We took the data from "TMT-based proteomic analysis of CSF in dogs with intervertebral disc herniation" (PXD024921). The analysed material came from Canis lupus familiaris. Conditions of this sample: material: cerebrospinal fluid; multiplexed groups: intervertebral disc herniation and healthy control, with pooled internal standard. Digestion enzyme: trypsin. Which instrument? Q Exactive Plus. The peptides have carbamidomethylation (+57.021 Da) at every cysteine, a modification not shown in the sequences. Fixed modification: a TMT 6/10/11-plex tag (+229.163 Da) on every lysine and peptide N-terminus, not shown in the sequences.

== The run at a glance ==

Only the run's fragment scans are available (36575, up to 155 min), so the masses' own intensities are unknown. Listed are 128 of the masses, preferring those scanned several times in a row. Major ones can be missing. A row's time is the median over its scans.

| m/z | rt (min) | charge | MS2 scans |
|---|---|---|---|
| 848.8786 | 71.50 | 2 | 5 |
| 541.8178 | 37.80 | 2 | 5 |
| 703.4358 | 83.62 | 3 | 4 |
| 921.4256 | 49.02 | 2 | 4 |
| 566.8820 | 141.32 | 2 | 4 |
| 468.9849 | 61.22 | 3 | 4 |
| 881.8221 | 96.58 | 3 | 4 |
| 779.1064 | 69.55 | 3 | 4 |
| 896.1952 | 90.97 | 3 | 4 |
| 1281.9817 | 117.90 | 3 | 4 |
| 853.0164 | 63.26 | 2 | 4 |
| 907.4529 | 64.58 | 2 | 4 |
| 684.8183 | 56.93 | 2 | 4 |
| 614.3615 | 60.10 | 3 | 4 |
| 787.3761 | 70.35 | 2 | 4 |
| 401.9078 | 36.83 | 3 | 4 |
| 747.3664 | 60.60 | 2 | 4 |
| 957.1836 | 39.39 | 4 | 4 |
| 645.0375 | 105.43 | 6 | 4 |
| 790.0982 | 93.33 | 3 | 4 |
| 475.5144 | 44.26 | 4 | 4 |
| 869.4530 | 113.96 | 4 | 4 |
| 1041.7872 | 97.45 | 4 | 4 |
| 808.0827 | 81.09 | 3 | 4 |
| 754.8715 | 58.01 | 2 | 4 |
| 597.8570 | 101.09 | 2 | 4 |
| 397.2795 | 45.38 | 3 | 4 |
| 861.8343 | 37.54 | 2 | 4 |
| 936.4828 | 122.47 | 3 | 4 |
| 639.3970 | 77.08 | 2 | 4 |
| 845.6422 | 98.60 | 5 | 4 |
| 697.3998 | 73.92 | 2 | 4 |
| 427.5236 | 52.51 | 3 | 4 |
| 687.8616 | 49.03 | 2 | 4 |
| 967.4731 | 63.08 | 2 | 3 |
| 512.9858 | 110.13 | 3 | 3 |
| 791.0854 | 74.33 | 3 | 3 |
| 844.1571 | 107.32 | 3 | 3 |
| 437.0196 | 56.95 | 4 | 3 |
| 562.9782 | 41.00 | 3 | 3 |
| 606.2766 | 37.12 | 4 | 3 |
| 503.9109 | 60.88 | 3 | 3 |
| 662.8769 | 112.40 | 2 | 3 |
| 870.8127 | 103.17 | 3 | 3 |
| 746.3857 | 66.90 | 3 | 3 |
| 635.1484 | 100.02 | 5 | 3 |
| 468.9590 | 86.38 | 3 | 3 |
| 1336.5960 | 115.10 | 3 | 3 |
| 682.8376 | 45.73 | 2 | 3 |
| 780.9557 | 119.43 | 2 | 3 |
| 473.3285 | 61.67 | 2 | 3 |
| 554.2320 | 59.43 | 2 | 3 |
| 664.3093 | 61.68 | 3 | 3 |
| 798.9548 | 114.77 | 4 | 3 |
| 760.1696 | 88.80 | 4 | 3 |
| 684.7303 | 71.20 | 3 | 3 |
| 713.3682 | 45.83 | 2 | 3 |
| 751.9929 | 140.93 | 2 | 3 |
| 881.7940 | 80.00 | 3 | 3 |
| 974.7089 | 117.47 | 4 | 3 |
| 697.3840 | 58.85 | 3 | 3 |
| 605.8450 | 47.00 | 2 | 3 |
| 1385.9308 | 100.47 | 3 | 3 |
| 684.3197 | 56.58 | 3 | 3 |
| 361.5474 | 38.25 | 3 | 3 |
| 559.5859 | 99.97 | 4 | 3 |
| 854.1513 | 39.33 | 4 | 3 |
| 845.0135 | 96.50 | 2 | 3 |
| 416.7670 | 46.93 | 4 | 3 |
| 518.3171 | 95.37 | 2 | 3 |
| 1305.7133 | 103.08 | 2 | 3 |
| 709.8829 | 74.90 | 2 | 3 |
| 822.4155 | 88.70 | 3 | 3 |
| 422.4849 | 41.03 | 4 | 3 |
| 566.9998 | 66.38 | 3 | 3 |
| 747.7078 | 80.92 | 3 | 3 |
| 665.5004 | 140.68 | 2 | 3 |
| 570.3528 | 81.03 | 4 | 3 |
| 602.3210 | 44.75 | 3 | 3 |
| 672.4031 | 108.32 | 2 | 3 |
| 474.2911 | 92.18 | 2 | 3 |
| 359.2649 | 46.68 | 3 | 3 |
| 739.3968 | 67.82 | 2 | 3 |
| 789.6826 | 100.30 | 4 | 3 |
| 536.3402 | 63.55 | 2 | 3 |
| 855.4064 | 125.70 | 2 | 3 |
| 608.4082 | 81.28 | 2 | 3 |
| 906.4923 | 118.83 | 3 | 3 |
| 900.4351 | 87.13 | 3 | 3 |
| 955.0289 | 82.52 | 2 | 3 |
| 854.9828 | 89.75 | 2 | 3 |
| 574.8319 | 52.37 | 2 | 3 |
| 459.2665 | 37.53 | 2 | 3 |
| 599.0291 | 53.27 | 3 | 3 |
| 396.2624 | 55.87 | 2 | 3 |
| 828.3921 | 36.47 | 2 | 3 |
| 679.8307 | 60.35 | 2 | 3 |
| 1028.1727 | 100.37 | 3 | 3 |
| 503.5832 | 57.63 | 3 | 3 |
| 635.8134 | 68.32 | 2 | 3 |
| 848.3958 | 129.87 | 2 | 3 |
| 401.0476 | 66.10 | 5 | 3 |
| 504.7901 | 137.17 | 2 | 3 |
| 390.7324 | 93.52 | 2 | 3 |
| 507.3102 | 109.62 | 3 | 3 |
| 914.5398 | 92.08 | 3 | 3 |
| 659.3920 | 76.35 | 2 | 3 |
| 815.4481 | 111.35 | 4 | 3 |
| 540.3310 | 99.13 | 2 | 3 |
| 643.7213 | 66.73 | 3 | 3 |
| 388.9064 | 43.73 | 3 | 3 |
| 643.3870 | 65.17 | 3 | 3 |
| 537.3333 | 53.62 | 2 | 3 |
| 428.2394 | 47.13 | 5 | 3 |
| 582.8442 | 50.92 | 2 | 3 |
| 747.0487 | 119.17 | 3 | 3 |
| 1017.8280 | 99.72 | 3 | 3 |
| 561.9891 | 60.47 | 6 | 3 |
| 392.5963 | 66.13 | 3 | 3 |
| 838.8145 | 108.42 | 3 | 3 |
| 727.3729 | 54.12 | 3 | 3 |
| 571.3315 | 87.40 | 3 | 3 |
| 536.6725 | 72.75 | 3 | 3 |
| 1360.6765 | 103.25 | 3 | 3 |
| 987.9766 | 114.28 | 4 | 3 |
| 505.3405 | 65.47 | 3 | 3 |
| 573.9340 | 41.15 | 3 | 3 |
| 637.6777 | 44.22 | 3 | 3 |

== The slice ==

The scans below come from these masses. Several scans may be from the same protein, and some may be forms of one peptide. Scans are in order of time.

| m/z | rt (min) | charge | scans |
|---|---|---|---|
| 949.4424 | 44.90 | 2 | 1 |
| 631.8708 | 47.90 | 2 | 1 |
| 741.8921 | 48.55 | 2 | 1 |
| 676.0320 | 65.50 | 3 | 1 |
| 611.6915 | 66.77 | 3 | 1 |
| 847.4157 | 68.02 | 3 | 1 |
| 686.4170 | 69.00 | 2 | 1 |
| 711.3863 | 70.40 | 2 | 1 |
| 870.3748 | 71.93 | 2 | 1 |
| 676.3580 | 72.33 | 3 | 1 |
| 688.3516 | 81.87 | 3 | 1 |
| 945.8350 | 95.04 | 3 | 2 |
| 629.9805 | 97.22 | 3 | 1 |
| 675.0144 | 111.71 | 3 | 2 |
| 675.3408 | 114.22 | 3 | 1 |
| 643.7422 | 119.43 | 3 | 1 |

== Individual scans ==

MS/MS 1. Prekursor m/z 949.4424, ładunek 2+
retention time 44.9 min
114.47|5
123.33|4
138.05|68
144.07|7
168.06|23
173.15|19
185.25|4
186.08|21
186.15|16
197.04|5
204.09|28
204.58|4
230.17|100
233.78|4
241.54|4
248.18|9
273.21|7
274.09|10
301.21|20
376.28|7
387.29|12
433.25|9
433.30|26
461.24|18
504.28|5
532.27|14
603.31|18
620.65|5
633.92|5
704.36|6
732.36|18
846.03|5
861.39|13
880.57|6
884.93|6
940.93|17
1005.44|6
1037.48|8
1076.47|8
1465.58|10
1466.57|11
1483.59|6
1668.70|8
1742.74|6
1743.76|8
Sequences that fit: unassigned

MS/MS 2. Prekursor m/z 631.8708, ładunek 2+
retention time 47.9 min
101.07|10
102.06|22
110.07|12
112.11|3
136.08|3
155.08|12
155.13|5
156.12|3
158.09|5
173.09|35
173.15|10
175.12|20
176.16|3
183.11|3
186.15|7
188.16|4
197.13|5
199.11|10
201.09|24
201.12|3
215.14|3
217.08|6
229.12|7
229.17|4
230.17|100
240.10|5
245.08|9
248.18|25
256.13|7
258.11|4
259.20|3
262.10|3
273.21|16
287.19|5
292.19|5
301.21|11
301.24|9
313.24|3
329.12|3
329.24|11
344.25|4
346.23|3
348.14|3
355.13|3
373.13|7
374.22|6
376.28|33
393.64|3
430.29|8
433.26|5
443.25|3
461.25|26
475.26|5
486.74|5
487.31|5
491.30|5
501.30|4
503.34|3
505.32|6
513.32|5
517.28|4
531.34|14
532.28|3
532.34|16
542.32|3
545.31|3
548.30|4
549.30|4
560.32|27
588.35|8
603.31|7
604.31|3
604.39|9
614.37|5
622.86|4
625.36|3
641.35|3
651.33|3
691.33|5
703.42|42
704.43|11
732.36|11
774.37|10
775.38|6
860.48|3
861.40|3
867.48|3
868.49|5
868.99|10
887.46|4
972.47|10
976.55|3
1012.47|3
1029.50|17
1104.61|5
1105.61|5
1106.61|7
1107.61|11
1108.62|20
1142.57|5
Sequences that fit:
  GSSVPTEK: 99%
Protein: Complement component C6 (C6, A0A8I3MKJ7)
Peak labels: 102.06 is E immonium | 230.17 is whole tag | 259.20 is a1 | 287.19 is b1 | 346.23 is a2 | 374.22 is b2 | 376.28 is y1 | 433.26 is a3 | 443.25 is b3-H2O | 461.25 is b3 | 487.31 is y2-H2O | 505.32 is y2 | 542.32 is b4-H2O | 560.32 is b4 | 588.35 is y3-H2O | 622.86 is prec-H2O^2+ | 703.42 is y4 | 887.46 is b7 | 976.55 is y7

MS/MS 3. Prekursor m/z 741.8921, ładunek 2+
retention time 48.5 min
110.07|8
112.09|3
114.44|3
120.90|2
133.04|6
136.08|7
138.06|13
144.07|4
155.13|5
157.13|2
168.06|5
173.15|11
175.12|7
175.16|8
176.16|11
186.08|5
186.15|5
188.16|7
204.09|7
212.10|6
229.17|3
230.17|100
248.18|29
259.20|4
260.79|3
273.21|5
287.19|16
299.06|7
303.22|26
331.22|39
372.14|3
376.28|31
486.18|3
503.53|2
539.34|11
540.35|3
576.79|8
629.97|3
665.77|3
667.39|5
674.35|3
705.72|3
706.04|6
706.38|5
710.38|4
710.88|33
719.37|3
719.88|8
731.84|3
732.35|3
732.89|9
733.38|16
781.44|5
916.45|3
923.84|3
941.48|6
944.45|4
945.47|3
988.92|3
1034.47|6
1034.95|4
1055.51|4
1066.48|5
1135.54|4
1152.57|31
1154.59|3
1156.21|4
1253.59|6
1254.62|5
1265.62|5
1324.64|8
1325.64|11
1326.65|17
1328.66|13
Sequences that fit:
  TPNCNQYK: 99%
Protein: Serine protease inhibitor Kazal-type 1 (HOPX, A0A8C0PCH7)
Peak labels: 133.04 is C(cam) immonium | 136.08 is Y immonium | 230.17 is whole tag | 303.22 is a1 | 331.22 is b1 | 372.14 is internal PNC | 376.28 is y1 | 539.34 is y2 | 576.79 is y7^2+ | 667.39 is y3 | 732.89 is prec-H2O^2+ | 733.38 is prec-NH3^2+ | 781.44 is y4 | 916.45 is a6 | 941.48 is y5 | 944.45 is b6 | 1055.51 is y6 | 1135.54 is y7-NH3 | 1152.57 is y7

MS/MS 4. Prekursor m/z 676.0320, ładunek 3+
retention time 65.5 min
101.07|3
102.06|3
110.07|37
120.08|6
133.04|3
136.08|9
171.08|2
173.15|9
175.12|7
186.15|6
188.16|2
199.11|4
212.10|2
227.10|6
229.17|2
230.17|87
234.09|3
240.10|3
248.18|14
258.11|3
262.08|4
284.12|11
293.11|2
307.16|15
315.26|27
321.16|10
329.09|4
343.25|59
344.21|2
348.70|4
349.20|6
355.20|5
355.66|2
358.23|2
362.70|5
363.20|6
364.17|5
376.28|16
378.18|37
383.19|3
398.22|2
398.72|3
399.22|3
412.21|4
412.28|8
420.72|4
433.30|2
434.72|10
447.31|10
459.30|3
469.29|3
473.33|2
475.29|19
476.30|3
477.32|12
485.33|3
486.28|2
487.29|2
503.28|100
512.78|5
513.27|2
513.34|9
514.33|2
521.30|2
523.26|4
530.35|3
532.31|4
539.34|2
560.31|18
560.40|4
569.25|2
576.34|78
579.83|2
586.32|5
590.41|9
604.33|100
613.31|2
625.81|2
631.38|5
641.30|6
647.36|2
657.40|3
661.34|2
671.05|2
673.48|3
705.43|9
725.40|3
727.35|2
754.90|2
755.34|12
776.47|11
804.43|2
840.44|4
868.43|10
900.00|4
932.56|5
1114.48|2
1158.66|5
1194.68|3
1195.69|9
Sequences that fit:
  NCHNLPEGVADLTK: 99%
Protein: Stimulator of chondrosis 1 (SCRG1, A0A8C0NQW5)
Peak labels: 102.06 is E immonium | 110.07 is H immonium | 133.04 is C(cam) immonium | 230.17 is whole tag | 284.12 is internal PEG | 321.16 is b3^2+ | 344.21 is b1 | 376.28 is y1 | 378.18 is b4^2+ | 383.19 is internal PEGV | 399.22 is internal VADL | 434.72 is b5^2+ | 477.32 is y2 | 579.83 is y9^2+ | 590.41 is y3 | 613.31 is a3 | 625.81 is b9^2+ | 641.30 is b3 | 705.43 is y4 | 727.35 is a4 | 755.34 is b4 | 776.47 is y5 | 840.44 is a5 | 868.43 is b5 | 932.56 is y7 | 1158.66 is y9

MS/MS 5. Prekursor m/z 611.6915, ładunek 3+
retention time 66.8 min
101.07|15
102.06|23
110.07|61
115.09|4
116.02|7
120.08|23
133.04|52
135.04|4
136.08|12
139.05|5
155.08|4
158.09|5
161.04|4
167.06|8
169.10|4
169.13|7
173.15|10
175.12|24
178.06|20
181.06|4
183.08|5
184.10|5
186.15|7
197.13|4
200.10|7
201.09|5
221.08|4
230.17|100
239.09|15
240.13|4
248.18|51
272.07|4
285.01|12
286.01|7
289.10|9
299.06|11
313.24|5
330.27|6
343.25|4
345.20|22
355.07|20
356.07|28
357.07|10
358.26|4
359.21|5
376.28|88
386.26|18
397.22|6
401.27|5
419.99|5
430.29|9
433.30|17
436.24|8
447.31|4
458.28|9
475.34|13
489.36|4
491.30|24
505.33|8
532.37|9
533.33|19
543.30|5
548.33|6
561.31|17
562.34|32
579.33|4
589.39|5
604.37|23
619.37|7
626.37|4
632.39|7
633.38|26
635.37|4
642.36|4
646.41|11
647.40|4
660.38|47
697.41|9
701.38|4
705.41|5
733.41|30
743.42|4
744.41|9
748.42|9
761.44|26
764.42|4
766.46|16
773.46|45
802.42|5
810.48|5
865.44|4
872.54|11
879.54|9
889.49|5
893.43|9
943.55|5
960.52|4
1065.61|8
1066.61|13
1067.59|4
Sequences that fit:
  ETTVLVAQN[Deamidated]GNVK picked at isotope +1: 90%
Protein: Versican core protein (VCAN, A0A8P0NAS1)
Peak labels: 101.07 is Q immonium | 102.06 is E immonium | 230.17 is whole tag | 358.26 is y1-H2O | 359.21 is b1 | 376.28 is y1 | 475.34 is y2 | 543.30 is b3-H2O | 561.31 is b3 | 589.39 is y3 | 642.36 is b4-H2O | 646.41 is y4 | 660.38 is b4 | 744.41 is y5-NH3 | 761.44 is y5 | 773.46 is b5 | 872.54 is b6 | 889.49 is y6 | 960.52 is y7

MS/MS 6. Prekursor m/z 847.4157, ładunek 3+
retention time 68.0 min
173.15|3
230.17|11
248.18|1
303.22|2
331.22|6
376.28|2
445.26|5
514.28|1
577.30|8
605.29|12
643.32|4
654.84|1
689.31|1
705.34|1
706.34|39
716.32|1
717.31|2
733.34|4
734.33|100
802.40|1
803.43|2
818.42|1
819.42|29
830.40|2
Sequences that fit:
  KEPCGYDTCYDWEK picked at isotope +2: 60%
Protein: Complement component C6 (C6, A0A8I3MKJ7), if the peptide is right
Peak labels: 230.17 is whole tag | 376.28 is y1 | 654.84 is b7^2+

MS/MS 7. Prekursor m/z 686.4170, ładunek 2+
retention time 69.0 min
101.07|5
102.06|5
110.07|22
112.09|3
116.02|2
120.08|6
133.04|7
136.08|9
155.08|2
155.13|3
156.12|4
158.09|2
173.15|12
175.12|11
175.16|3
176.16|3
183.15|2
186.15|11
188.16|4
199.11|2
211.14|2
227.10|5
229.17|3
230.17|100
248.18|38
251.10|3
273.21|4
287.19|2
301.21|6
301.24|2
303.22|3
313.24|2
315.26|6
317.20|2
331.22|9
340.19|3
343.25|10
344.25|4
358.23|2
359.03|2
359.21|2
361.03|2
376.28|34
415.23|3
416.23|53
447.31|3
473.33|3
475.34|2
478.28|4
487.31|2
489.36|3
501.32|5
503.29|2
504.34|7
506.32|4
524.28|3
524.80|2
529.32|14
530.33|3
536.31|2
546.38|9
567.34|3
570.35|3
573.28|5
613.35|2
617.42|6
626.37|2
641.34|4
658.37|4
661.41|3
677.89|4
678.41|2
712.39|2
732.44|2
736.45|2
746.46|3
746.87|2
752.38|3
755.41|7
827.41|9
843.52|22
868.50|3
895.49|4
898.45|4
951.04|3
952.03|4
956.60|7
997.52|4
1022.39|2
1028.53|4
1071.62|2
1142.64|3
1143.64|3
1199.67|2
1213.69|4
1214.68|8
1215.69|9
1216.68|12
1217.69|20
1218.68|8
Sequences that fit:
  ADIPEIQK: 99%
Protein: Versican core protein (VCAN, A0A8P0NAS1)
Peak labels: 101.07 is Q immonium | 102.06 is E immonium | 230.17 is whole tag | 273.21 is a1 | 301.21 is b1 | 340.19 is internal IPE | 376.28 is y1 | 416.23 is b2 | 487.31 is y2-NH3 | 501.32 is a3 | 504.34 is y2 | 529.32 is b3 | 536.31 is y7^2+ | 617.42 is y3 | 626.37 is b4 | 677.89 is prec-NH3^2+ | 746.46 is y4 | 755.41 is b5 | 843.52 is y5 | 868.50 is b6 | 956.60 is y6 | 1071.62 is y7

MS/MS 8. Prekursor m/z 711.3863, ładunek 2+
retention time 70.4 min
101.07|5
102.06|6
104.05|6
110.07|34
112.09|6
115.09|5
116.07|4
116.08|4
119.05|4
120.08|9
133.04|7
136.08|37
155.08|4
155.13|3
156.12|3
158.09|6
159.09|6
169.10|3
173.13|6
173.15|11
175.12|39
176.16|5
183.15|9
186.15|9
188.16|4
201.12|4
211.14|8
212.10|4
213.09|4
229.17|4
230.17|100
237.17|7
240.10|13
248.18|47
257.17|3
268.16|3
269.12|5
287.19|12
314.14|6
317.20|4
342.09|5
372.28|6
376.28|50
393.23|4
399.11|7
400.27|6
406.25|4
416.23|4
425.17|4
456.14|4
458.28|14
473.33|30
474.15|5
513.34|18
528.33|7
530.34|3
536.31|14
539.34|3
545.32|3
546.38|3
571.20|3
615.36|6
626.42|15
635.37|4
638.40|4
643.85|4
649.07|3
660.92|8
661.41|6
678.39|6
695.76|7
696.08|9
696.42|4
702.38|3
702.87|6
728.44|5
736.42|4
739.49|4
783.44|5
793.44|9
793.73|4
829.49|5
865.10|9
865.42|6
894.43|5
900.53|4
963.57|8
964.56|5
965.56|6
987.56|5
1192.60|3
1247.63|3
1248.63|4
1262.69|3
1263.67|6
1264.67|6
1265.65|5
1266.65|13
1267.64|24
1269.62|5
Sequences that fit:
  GIQSLTASMER: 90%
Protein: Complement C3 (LOC484960, A0A8C0P4C6)
Peak labels: 101.07 is Q immonium | 102.06 is E immonium | 104.05 is M immonium | 112.09 is R-NH3 immonium | 158.09 is y1-NH3 | 175.12 is y1 | 230.17 is whole tag | 287.19 is b1 | 372.28 is a2 | 400.27 is b2 | 528.33 is b3 | 615.36 is b4 | 702.38 is prec-H2O^2+ | 702.87 is prec-NH3^2+ | 728.44 is b5 | 829.49 is b6 | 894.43 is y8 | 900.53 is b7 | 987.56 is b8 | 1247.63 is b10 | 1248.63 is b10 isotope

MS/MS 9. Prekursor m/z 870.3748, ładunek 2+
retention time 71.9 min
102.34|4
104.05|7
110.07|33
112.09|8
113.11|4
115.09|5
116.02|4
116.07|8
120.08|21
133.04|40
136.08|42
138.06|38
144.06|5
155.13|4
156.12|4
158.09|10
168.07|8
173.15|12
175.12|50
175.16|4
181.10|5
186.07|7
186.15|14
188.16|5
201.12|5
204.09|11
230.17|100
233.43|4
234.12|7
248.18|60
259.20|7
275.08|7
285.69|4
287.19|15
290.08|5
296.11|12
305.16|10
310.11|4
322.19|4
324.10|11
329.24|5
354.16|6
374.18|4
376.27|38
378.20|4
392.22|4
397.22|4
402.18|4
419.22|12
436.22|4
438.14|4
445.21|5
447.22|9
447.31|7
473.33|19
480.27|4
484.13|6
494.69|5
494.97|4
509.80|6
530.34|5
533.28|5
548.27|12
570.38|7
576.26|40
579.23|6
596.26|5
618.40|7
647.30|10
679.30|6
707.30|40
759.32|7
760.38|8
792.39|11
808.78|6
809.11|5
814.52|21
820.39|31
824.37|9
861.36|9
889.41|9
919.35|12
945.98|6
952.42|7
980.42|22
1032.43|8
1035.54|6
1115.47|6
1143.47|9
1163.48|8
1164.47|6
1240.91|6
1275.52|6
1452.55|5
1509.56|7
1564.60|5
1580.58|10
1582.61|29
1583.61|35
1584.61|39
Sequences that fit:
  GCEMICYCNFR picked at isotope +1: 99%
Protein: Stimulator of chondrosis 1 (SCRG1, A0A8C0NQW5)
Peak labels: 104.05 is M immonium | 112.09 is R-NH3 immonium | 120.08 is F immonium | 133.04 is C(cam) immonium | 136.08 is Y immonium | 158.09 is y1-NH3 | 175.12 is y1 | 230.17 is whole tag | 259.20 is a1 | 287.19 is b1 | 305.16 is y2-NH3 | 322.19 is y2 | 436.22 is y3 | 438.14 is internal YCN | 447.22 is b2 | 484.13 is internal CYC | 548.27 is a3 | 576.26 is b3 | 579.23 is y4-NH3 | 596.26 is y4 | 707.30 is b4 | 759.32 is y5 | 792.39 is a5 | 820.39 is b5 | 861.36 is prec-NH3^2+ | 919.35 is y6 | 952.42 is a6 | 980.42 is b6 | 1032.43 is y7 | 1143.47 is b7 | 1163.48 is y8 | 1452.55 is y10 | 1564.60 is b10

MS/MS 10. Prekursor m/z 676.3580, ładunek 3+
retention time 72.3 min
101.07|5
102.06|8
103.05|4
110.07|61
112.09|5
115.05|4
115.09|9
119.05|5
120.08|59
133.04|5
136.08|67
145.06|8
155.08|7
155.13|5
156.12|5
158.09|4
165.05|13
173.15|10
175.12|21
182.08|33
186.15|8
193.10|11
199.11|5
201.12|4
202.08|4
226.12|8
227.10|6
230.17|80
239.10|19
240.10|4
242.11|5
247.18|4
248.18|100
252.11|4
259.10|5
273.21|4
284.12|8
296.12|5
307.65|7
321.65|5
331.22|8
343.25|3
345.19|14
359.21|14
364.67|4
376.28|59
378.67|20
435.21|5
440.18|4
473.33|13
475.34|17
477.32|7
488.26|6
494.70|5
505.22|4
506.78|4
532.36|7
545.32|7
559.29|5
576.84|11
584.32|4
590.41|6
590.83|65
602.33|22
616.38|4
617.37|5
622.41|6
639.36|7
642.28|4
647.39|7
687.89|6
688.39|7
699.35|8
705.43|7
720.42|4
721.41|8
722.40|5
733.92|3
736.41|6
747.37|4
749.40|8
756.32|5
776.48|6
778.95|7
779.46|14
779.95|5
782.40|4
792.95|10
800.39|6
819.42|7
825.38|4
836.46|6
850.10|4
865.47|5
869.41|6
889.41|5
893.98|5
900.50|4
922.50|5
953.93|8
Compared with scan 4, the neutral mass is about 0.98 Da heavier. Shared peaks include scan 4's y1, y2, y3, y4 and y5. Moved by the same mass, divided by the ion's charge: that scan's b1 to 345.19, b3 to 642.28, b3^2+ to 321.65, b4 to 756.32, b4^2+ to 378.67.
Sequences that fit:
  N[Deamidated]CHNLPEGVADLTK: 99%
Protein: Stimulator of chondrosis 1 (SCRG1, A0A8C0NQW5)
Peak labels: 102.06 is E immonium | 110.07 is H immonium | 133.04 is C(cam) immonium | 230.17 is whole tag | 321.65 is b3^2+ | 345.19 is b1 | 376.28 is y1 | 378.67 is b4^2+ | 435.21 is b5^2+ | 477.32 is y2 | 505.22 is b2 | 590.41 is y3 | 642.28 is b3 | 705.43 is y4 | 756.32 is b4 | 776.48 is y5 | 869.41 is b5

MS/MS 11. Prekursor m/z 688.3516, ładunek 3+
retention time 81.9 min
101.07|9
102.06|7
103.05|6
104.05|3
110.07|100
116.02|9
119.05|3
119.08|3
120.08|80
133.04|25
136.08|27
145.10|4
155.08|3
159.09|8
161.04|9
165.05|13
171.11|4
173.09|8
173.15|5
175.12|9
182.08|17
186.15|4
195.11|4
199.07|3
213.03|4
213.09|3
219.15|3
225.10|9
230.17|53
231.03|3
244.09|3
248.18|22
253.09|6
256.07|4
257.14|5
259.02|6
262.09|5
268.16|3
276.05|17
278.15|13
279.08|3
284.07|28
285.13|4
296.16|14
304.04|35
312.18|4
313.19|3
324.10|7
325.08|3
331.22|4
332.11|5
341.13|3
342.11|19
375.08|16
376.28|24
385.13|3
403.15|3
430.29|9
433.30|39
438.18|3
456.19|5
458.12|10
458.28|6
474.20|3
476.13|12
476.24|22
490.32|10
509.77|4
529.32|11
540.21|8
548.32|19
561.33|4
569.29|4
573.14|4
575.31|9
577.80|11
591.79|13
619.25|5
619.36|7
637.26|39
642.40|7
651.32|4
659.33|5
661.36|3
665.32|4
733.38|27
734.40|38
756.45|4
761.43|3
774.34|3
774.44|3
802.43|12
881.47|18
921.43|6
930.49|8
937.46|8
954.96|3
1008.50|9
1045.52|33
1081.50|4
Sequences that fit:
  MDVNIQDHFWDGK: 99%
Protein: Stimulator of chondrosis 1 (SCRG1, A0A8C0NQW5)
Peak labels: 101.07 is Q immonium | 104.05 is M immonium | 110.07 is H immonium | 120.08 is F immonium | 159.09 is W immonium | 230.17 is whole tag | 376.28 is y1 | 433.30 is y2 | 476.24 is b2 | 509.77 is y6^2+ | 548.32 is y3 | 575.31 is b3 | 591.79 is b8^2+ | 665.32 is b9^2+ | 734.40 is y4 | 774.44 is a5 | 802.43 is b5 | 881.47 is y5 | 930.49 is b6 | 1045.52 is b7

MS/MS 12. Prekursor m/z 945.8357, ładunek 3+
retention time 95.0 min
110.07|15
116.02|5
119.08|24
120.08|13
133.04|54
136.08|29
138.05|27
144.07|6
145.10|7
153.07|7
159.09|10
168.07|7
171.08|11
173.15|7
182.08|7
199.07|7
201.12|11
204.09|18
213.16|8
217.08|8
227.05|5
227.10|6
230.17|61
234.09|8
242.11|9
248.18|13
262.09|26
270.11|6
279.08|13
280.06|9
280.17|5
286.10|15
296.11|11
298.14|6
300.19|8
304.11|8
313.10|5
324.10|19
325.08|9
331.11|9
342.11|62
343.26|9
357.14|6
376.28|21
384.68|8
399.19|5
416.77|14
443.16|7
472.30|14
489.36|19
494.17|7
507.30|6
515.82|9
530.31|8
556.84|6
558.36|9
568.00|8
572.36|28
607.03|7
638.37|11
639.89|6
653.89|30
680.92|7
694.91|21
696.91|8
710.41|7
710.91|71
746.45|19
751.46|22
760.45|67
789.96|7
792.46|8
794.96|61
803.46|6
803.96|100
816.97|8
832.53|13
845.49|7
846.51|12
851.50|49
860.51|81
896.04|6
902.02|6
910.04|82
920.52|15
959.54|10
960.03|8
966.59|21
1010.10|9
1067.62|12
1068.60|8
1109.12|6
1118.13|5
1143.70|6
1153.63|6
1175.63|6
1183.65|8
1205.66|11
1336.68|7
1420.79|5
Sequences that fit:
  STGKPTLYNVSLVLSDTASTCY: 99%
Protein: Ig-like domain-containing protein (A0A8P0TLC0)
Peak labels: 133.04 is C(cam) immonium | 136.08 is Y immonium | 182.08 is y1 | 199.07 is internal DT-H2O | 201.12 is internal SL | 213.16 is internal LV | 217.08 is internal DT | 230.17 is whole tag | 234.09 is internal TC-CO | 262.09 is internal TC | 286.10 is internal SDT-H2O | 300.19 is internal VSL | 304.11 is internal SDT | 324.10 is y2-H2O | 342.11 is y2 | 416.77 is b4^2+ | 443.16 is y3 | 507.30 is b6-NH3^2+ | 515.82 is b6^2+ | 572.36 is b7^2+ | 653.89 is b8^2+ | 710.91 is b9^2+ | 760.45 is b10^2+ | 794.96 is b11-H2O^2+ | 803.96 is b11^2+ | 832.53 is b4 | 851.50 is b12-H2O^2+ | 860.51 is b12^2+ | 910.04 is b13^2+ | 966.59 is b14^2+ | 1010.10 is b15^2+ | 1067.62 is b16^2+ | 1109.12 is b17-H2O^2+ | 1118.13 is b17^2+

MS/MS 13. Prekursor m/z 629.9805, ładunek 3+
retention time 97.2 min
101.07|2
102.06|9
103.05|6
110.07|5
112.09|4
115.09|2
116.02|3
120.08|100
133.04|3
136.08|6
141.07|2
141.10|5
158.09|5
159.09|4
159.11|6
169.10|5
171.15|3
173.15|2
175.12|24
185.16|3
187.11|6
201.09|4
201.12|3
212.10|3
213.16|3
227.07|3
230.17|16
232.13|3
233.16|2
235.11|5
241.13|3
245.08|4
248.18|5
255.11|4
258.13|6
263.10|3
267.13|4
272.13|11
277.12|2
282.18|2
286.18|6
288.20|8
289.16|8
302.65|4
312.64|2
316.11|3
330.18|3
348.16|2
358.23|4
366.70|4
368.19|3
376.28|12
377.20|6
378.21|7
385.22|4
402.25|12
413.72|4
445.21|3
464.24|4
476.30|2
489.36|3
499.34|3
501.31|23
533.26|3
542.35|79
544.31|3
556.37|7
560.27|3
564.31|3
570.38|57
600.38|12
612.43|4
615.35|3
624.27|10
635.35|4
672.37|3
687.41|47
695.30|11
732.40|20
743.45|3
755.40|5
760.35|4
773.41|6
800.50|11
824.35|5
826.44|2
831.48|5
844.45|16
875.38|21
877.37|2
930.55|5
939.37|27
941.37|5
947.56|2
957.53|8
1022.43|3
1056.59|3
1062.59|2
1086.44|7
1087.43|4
Sequences that fit: not identified
Seems to contain ions of: M[Oxidation]SCAEDFLSVVLNR (3+), giving 175.12 is y1 | 289.16 is y2 | 402.25 is y3 | 464.24 is b2 | 501.31 is y4 | 600.38 is y5 | 624.27 is b3 | 687.41 is y6 | 695.30 is b4 | 800.50 is y7 | 824.35 is b5 | 939.37 is b6 | 947.56 is y8 | 1062.59 is y9 | 1086.44 is b7

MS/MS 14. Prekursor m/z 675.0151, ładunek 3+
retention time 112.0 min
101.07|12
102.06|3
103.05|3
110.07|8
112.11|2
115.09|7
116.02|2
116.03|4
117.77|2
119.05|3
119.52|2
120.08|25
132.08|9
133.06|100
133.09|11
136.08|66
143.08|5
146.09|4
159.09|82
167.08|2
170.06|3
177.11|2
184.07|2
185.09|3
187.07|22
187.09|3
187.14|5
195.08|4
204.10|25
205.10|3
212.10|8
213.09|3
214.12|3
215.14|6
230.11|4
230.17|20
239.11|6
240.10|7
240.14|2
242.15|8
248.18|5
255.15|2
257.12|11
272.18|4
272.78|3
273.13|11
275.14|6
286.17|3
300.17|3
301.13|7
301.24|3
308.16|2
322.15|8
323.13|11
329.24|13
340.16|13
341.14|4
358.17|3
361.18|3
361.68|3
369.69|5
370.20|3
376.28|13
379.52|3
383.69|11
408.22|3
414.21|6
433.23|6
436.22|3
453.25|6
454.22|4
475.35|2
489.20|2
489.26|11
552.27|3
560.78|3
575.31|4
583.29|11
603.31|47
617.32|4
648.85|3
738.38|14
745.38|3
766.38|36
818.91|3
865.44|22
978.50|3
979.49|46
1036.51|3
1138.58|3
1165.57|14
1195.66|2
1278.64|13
Sequences that fit:
  VCNYVNWIQQTIAAN: 99%
Protein: Trypsin (P00761, Sus scrofa), a common contaminant
Peak labels: 101.07 is Q immonium | 115.09 is internal AA-CO | 116.03 is y1-NH3 | 133.06 is y1 | 136.08 is Y immonium | 143.08 is internal AA | 159.09 is W immonium | 187.07 is y2-NH3 | 187.14 is internal TI-CO | 204.10 is y2 | 212.10 is internal QT-H2O | 214.12 is internal VN | 215.14 is internal TI | 230.11 is internal QT | 230.17 is whole tag | 242.15 is internal IQ | 257.12 is y3-H2O | 272.18 is internal WI-CO | 273.13 is internal NW-CO | 275.14 is y3 | 286.17 is internal TIA | 300.17 is internal WI | 301.13 is internal NW | 301.24 is a1 | 329.24 is b1 | 340.16 is internal QQT-H2O | 358.17 is internal QQT | 414.21 is internal NWI | 489.26 is b2 | 575.31 is a3 | 603.31 is b3 | 617.32 is y6 | 738.38 is a4 | 745.38 is y7 | 766.38 is b4 | 865.44 is b5 | 979.49 is b6 | 1165.57 is b7 | 1278.64 is b8

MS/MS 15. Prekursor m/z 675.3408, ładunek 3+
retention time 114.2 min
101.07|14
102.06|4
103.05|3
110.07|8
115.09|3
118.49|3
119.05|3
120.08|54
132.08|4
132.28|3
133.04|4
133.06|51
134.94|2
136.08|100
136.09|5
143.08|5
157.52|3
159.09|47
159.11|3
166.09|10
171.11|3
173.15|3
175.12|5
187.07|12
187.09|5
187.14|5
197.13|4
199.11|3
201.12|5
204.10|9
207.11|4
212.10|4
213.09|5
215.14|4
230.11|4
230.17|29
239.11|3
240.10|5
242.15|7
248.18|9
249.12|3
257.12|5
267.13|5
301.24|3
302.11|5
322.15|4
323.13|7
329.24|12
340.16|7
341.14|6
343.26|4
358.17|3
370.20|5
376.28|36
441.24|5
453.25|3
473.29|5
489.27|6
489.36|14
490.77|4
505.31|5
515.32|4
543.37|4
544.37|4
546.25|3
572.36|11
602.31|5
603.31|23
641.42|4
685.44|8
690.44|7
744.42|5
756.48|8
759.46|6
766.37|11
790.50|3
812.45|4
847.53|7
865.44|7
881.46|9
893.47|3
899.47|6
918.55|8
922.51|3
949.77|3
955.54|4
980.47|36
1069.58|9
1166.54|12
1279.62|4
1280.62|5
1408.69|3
Against scan 14, this peptide measures about 0.98 Da heavier. The peaks in common include scan 14's b1, b2, b3, b4, b5, y1 and y2. Moved by the same mass: scan 14's b6 to 980.47, b7 to 1166.54, b8 to 1279.62.
Sequences that fit:
  VCNYVN[Deamidated]WIQQTIAAN: 99%
Protein: Trypsin (P00761, Sus scrofa), a common contaminant
Peak labels: 101.07 is Q immonium | 133.04 is C(cam) immonium | 133.06 is y1 | 136.08 is Y immonium | 159.09 is W immonium | 187.07 is y2-NH3 | 204.10 is y2 | 230.17 is whole tag | 257.12 is y3-H2O | 301.24 is a1 | 329.24 is b1 | 340.16 is internal QQT-H2O | 358.17 is internal QQT | 489.27 is b2 | 603.31 is b3 | 766.37 is b4 | 865.44 is b5 | 980.47 is b6 | 1166.54 is b7 | 1279.62 is b8 | 1280.62 is b8 isotope

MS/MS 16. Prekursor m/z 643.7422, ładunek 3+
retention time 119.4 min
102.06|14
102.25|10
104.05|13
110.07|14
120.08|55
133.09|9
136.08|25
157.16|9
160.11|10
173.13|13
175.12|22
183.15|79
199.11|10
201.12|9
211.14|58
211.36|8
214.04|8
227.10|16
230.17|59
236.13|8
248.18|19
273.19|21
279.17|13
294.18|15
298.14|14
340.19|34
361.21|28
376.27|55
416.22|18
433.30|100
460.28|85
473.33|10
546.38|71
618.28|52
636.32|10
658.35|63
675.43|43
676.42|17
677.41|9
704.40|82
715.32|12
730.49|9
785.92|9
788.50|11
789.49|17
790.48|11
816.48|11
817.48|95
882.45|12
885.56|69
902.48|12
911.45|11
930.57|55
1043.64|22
Sequences that fit:
  MVPFLLLPLEIGK picked at isotope +1: 99%
Protein: Complement C3 (LOC484960, A0A8C0P4C6)
Peak labels: 102.06 is E immonium | 104.05 is M immonium | 120.08 is F immonium | 183.15 is internal LP-CO | 211.14 is internal LP | 230.17 is whole tag | 340.19 is internal PLE | 361.21 is b1 | 376.27 is y1 | 433.30 is y2 | 460.28 is b2 | 546.38 is y3 | 675.43 is y4 | 704.40 is b4 | 788.50 is y5 | 789.49 is a5 | 817.48 is b5 | 885.56 is y6 | 930.57 is b6

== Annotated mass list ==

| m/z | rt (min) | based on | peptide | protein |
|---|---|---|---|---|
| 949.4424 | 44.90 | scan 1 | unknown | - |
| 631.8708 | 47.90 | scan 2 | GSSVPTEK | Complement component C6 (A0A8I3MKJ7) |
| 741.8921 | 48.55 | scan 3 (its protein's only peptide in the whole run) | TPNCNQYK | HOPX (rests on one peptide) |
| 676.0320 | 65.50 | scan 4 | NCHNLPEGVADLTK | SCRG1 |
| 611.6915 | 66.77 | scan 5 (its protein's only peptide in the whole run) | ETTVLVAQN[Deamidated]GNVK picked at isotope +1 | VCAN (rests on one peptide) |
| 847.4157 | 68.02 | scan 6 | KEPCGYDTCYDWEK picked at isotope +2 (uncertain) | Complement component C6 (A0A8I3MKJ7), if the peptide is right |
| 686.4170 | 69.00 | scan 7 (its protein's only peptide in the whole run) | ADIPEIQK | VCAN (rests on one peptide) |
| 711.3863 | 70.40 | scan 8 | GIQSLTASMER | Complement C3 (A0A8C0P4C6) |
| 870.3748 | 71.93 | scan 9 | GCEMICYCNFR picked at isotope +1 | SCRG1 |
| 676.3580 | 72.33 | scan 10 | N[Deamidated]CHNLPEGVADLTK | SCRG1 |
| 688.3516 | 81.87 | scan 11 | MDVNIQDHFWDGK | SCRG1 |
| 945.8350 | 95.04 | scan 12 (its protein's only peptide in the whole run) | STGKPTLYNVSLVLSDTASTCY | Ig-like domain-containing protein (A0A8P0TLC0) (rests on one peptide) |
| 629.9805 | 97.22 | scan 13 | unknown | - |
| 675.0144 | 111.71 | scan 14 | VCNYVNWIQQTIAAN | Trypsin (P00761) of Sus scrofa, a contaminant |
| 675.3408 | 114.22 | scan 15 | VCNYVN[Deamidated]WIQQTIAAN | Trypsin (P00761) of Sus scrofa, a contaminant |
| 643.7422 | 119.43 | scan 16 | MVPFLLLPLEIGK picked at isotope +1 | Complement C3 (A0A8C0P4C6) |

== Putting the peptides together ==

- Scans 4, 9, 10 and 11: 3 peptides of Stimulator of chondrosis 1 (SCRG1, A0A8C0NQW5). These scans cover residues 37-74 of its 98 residues.
- Scans 5 and 7: 2 peptides of Versican core protein (VCAN, A0A8P0NAS1). These scans cover residues 81-93 and 455-462 of its 3401 residues.
- Scans 8 and 16: 2 peptides of Complement C3 (LOC484960, A0A8C0P4C6). These scans cover residues 902-914 and 1162-1172 of its 1662 residues.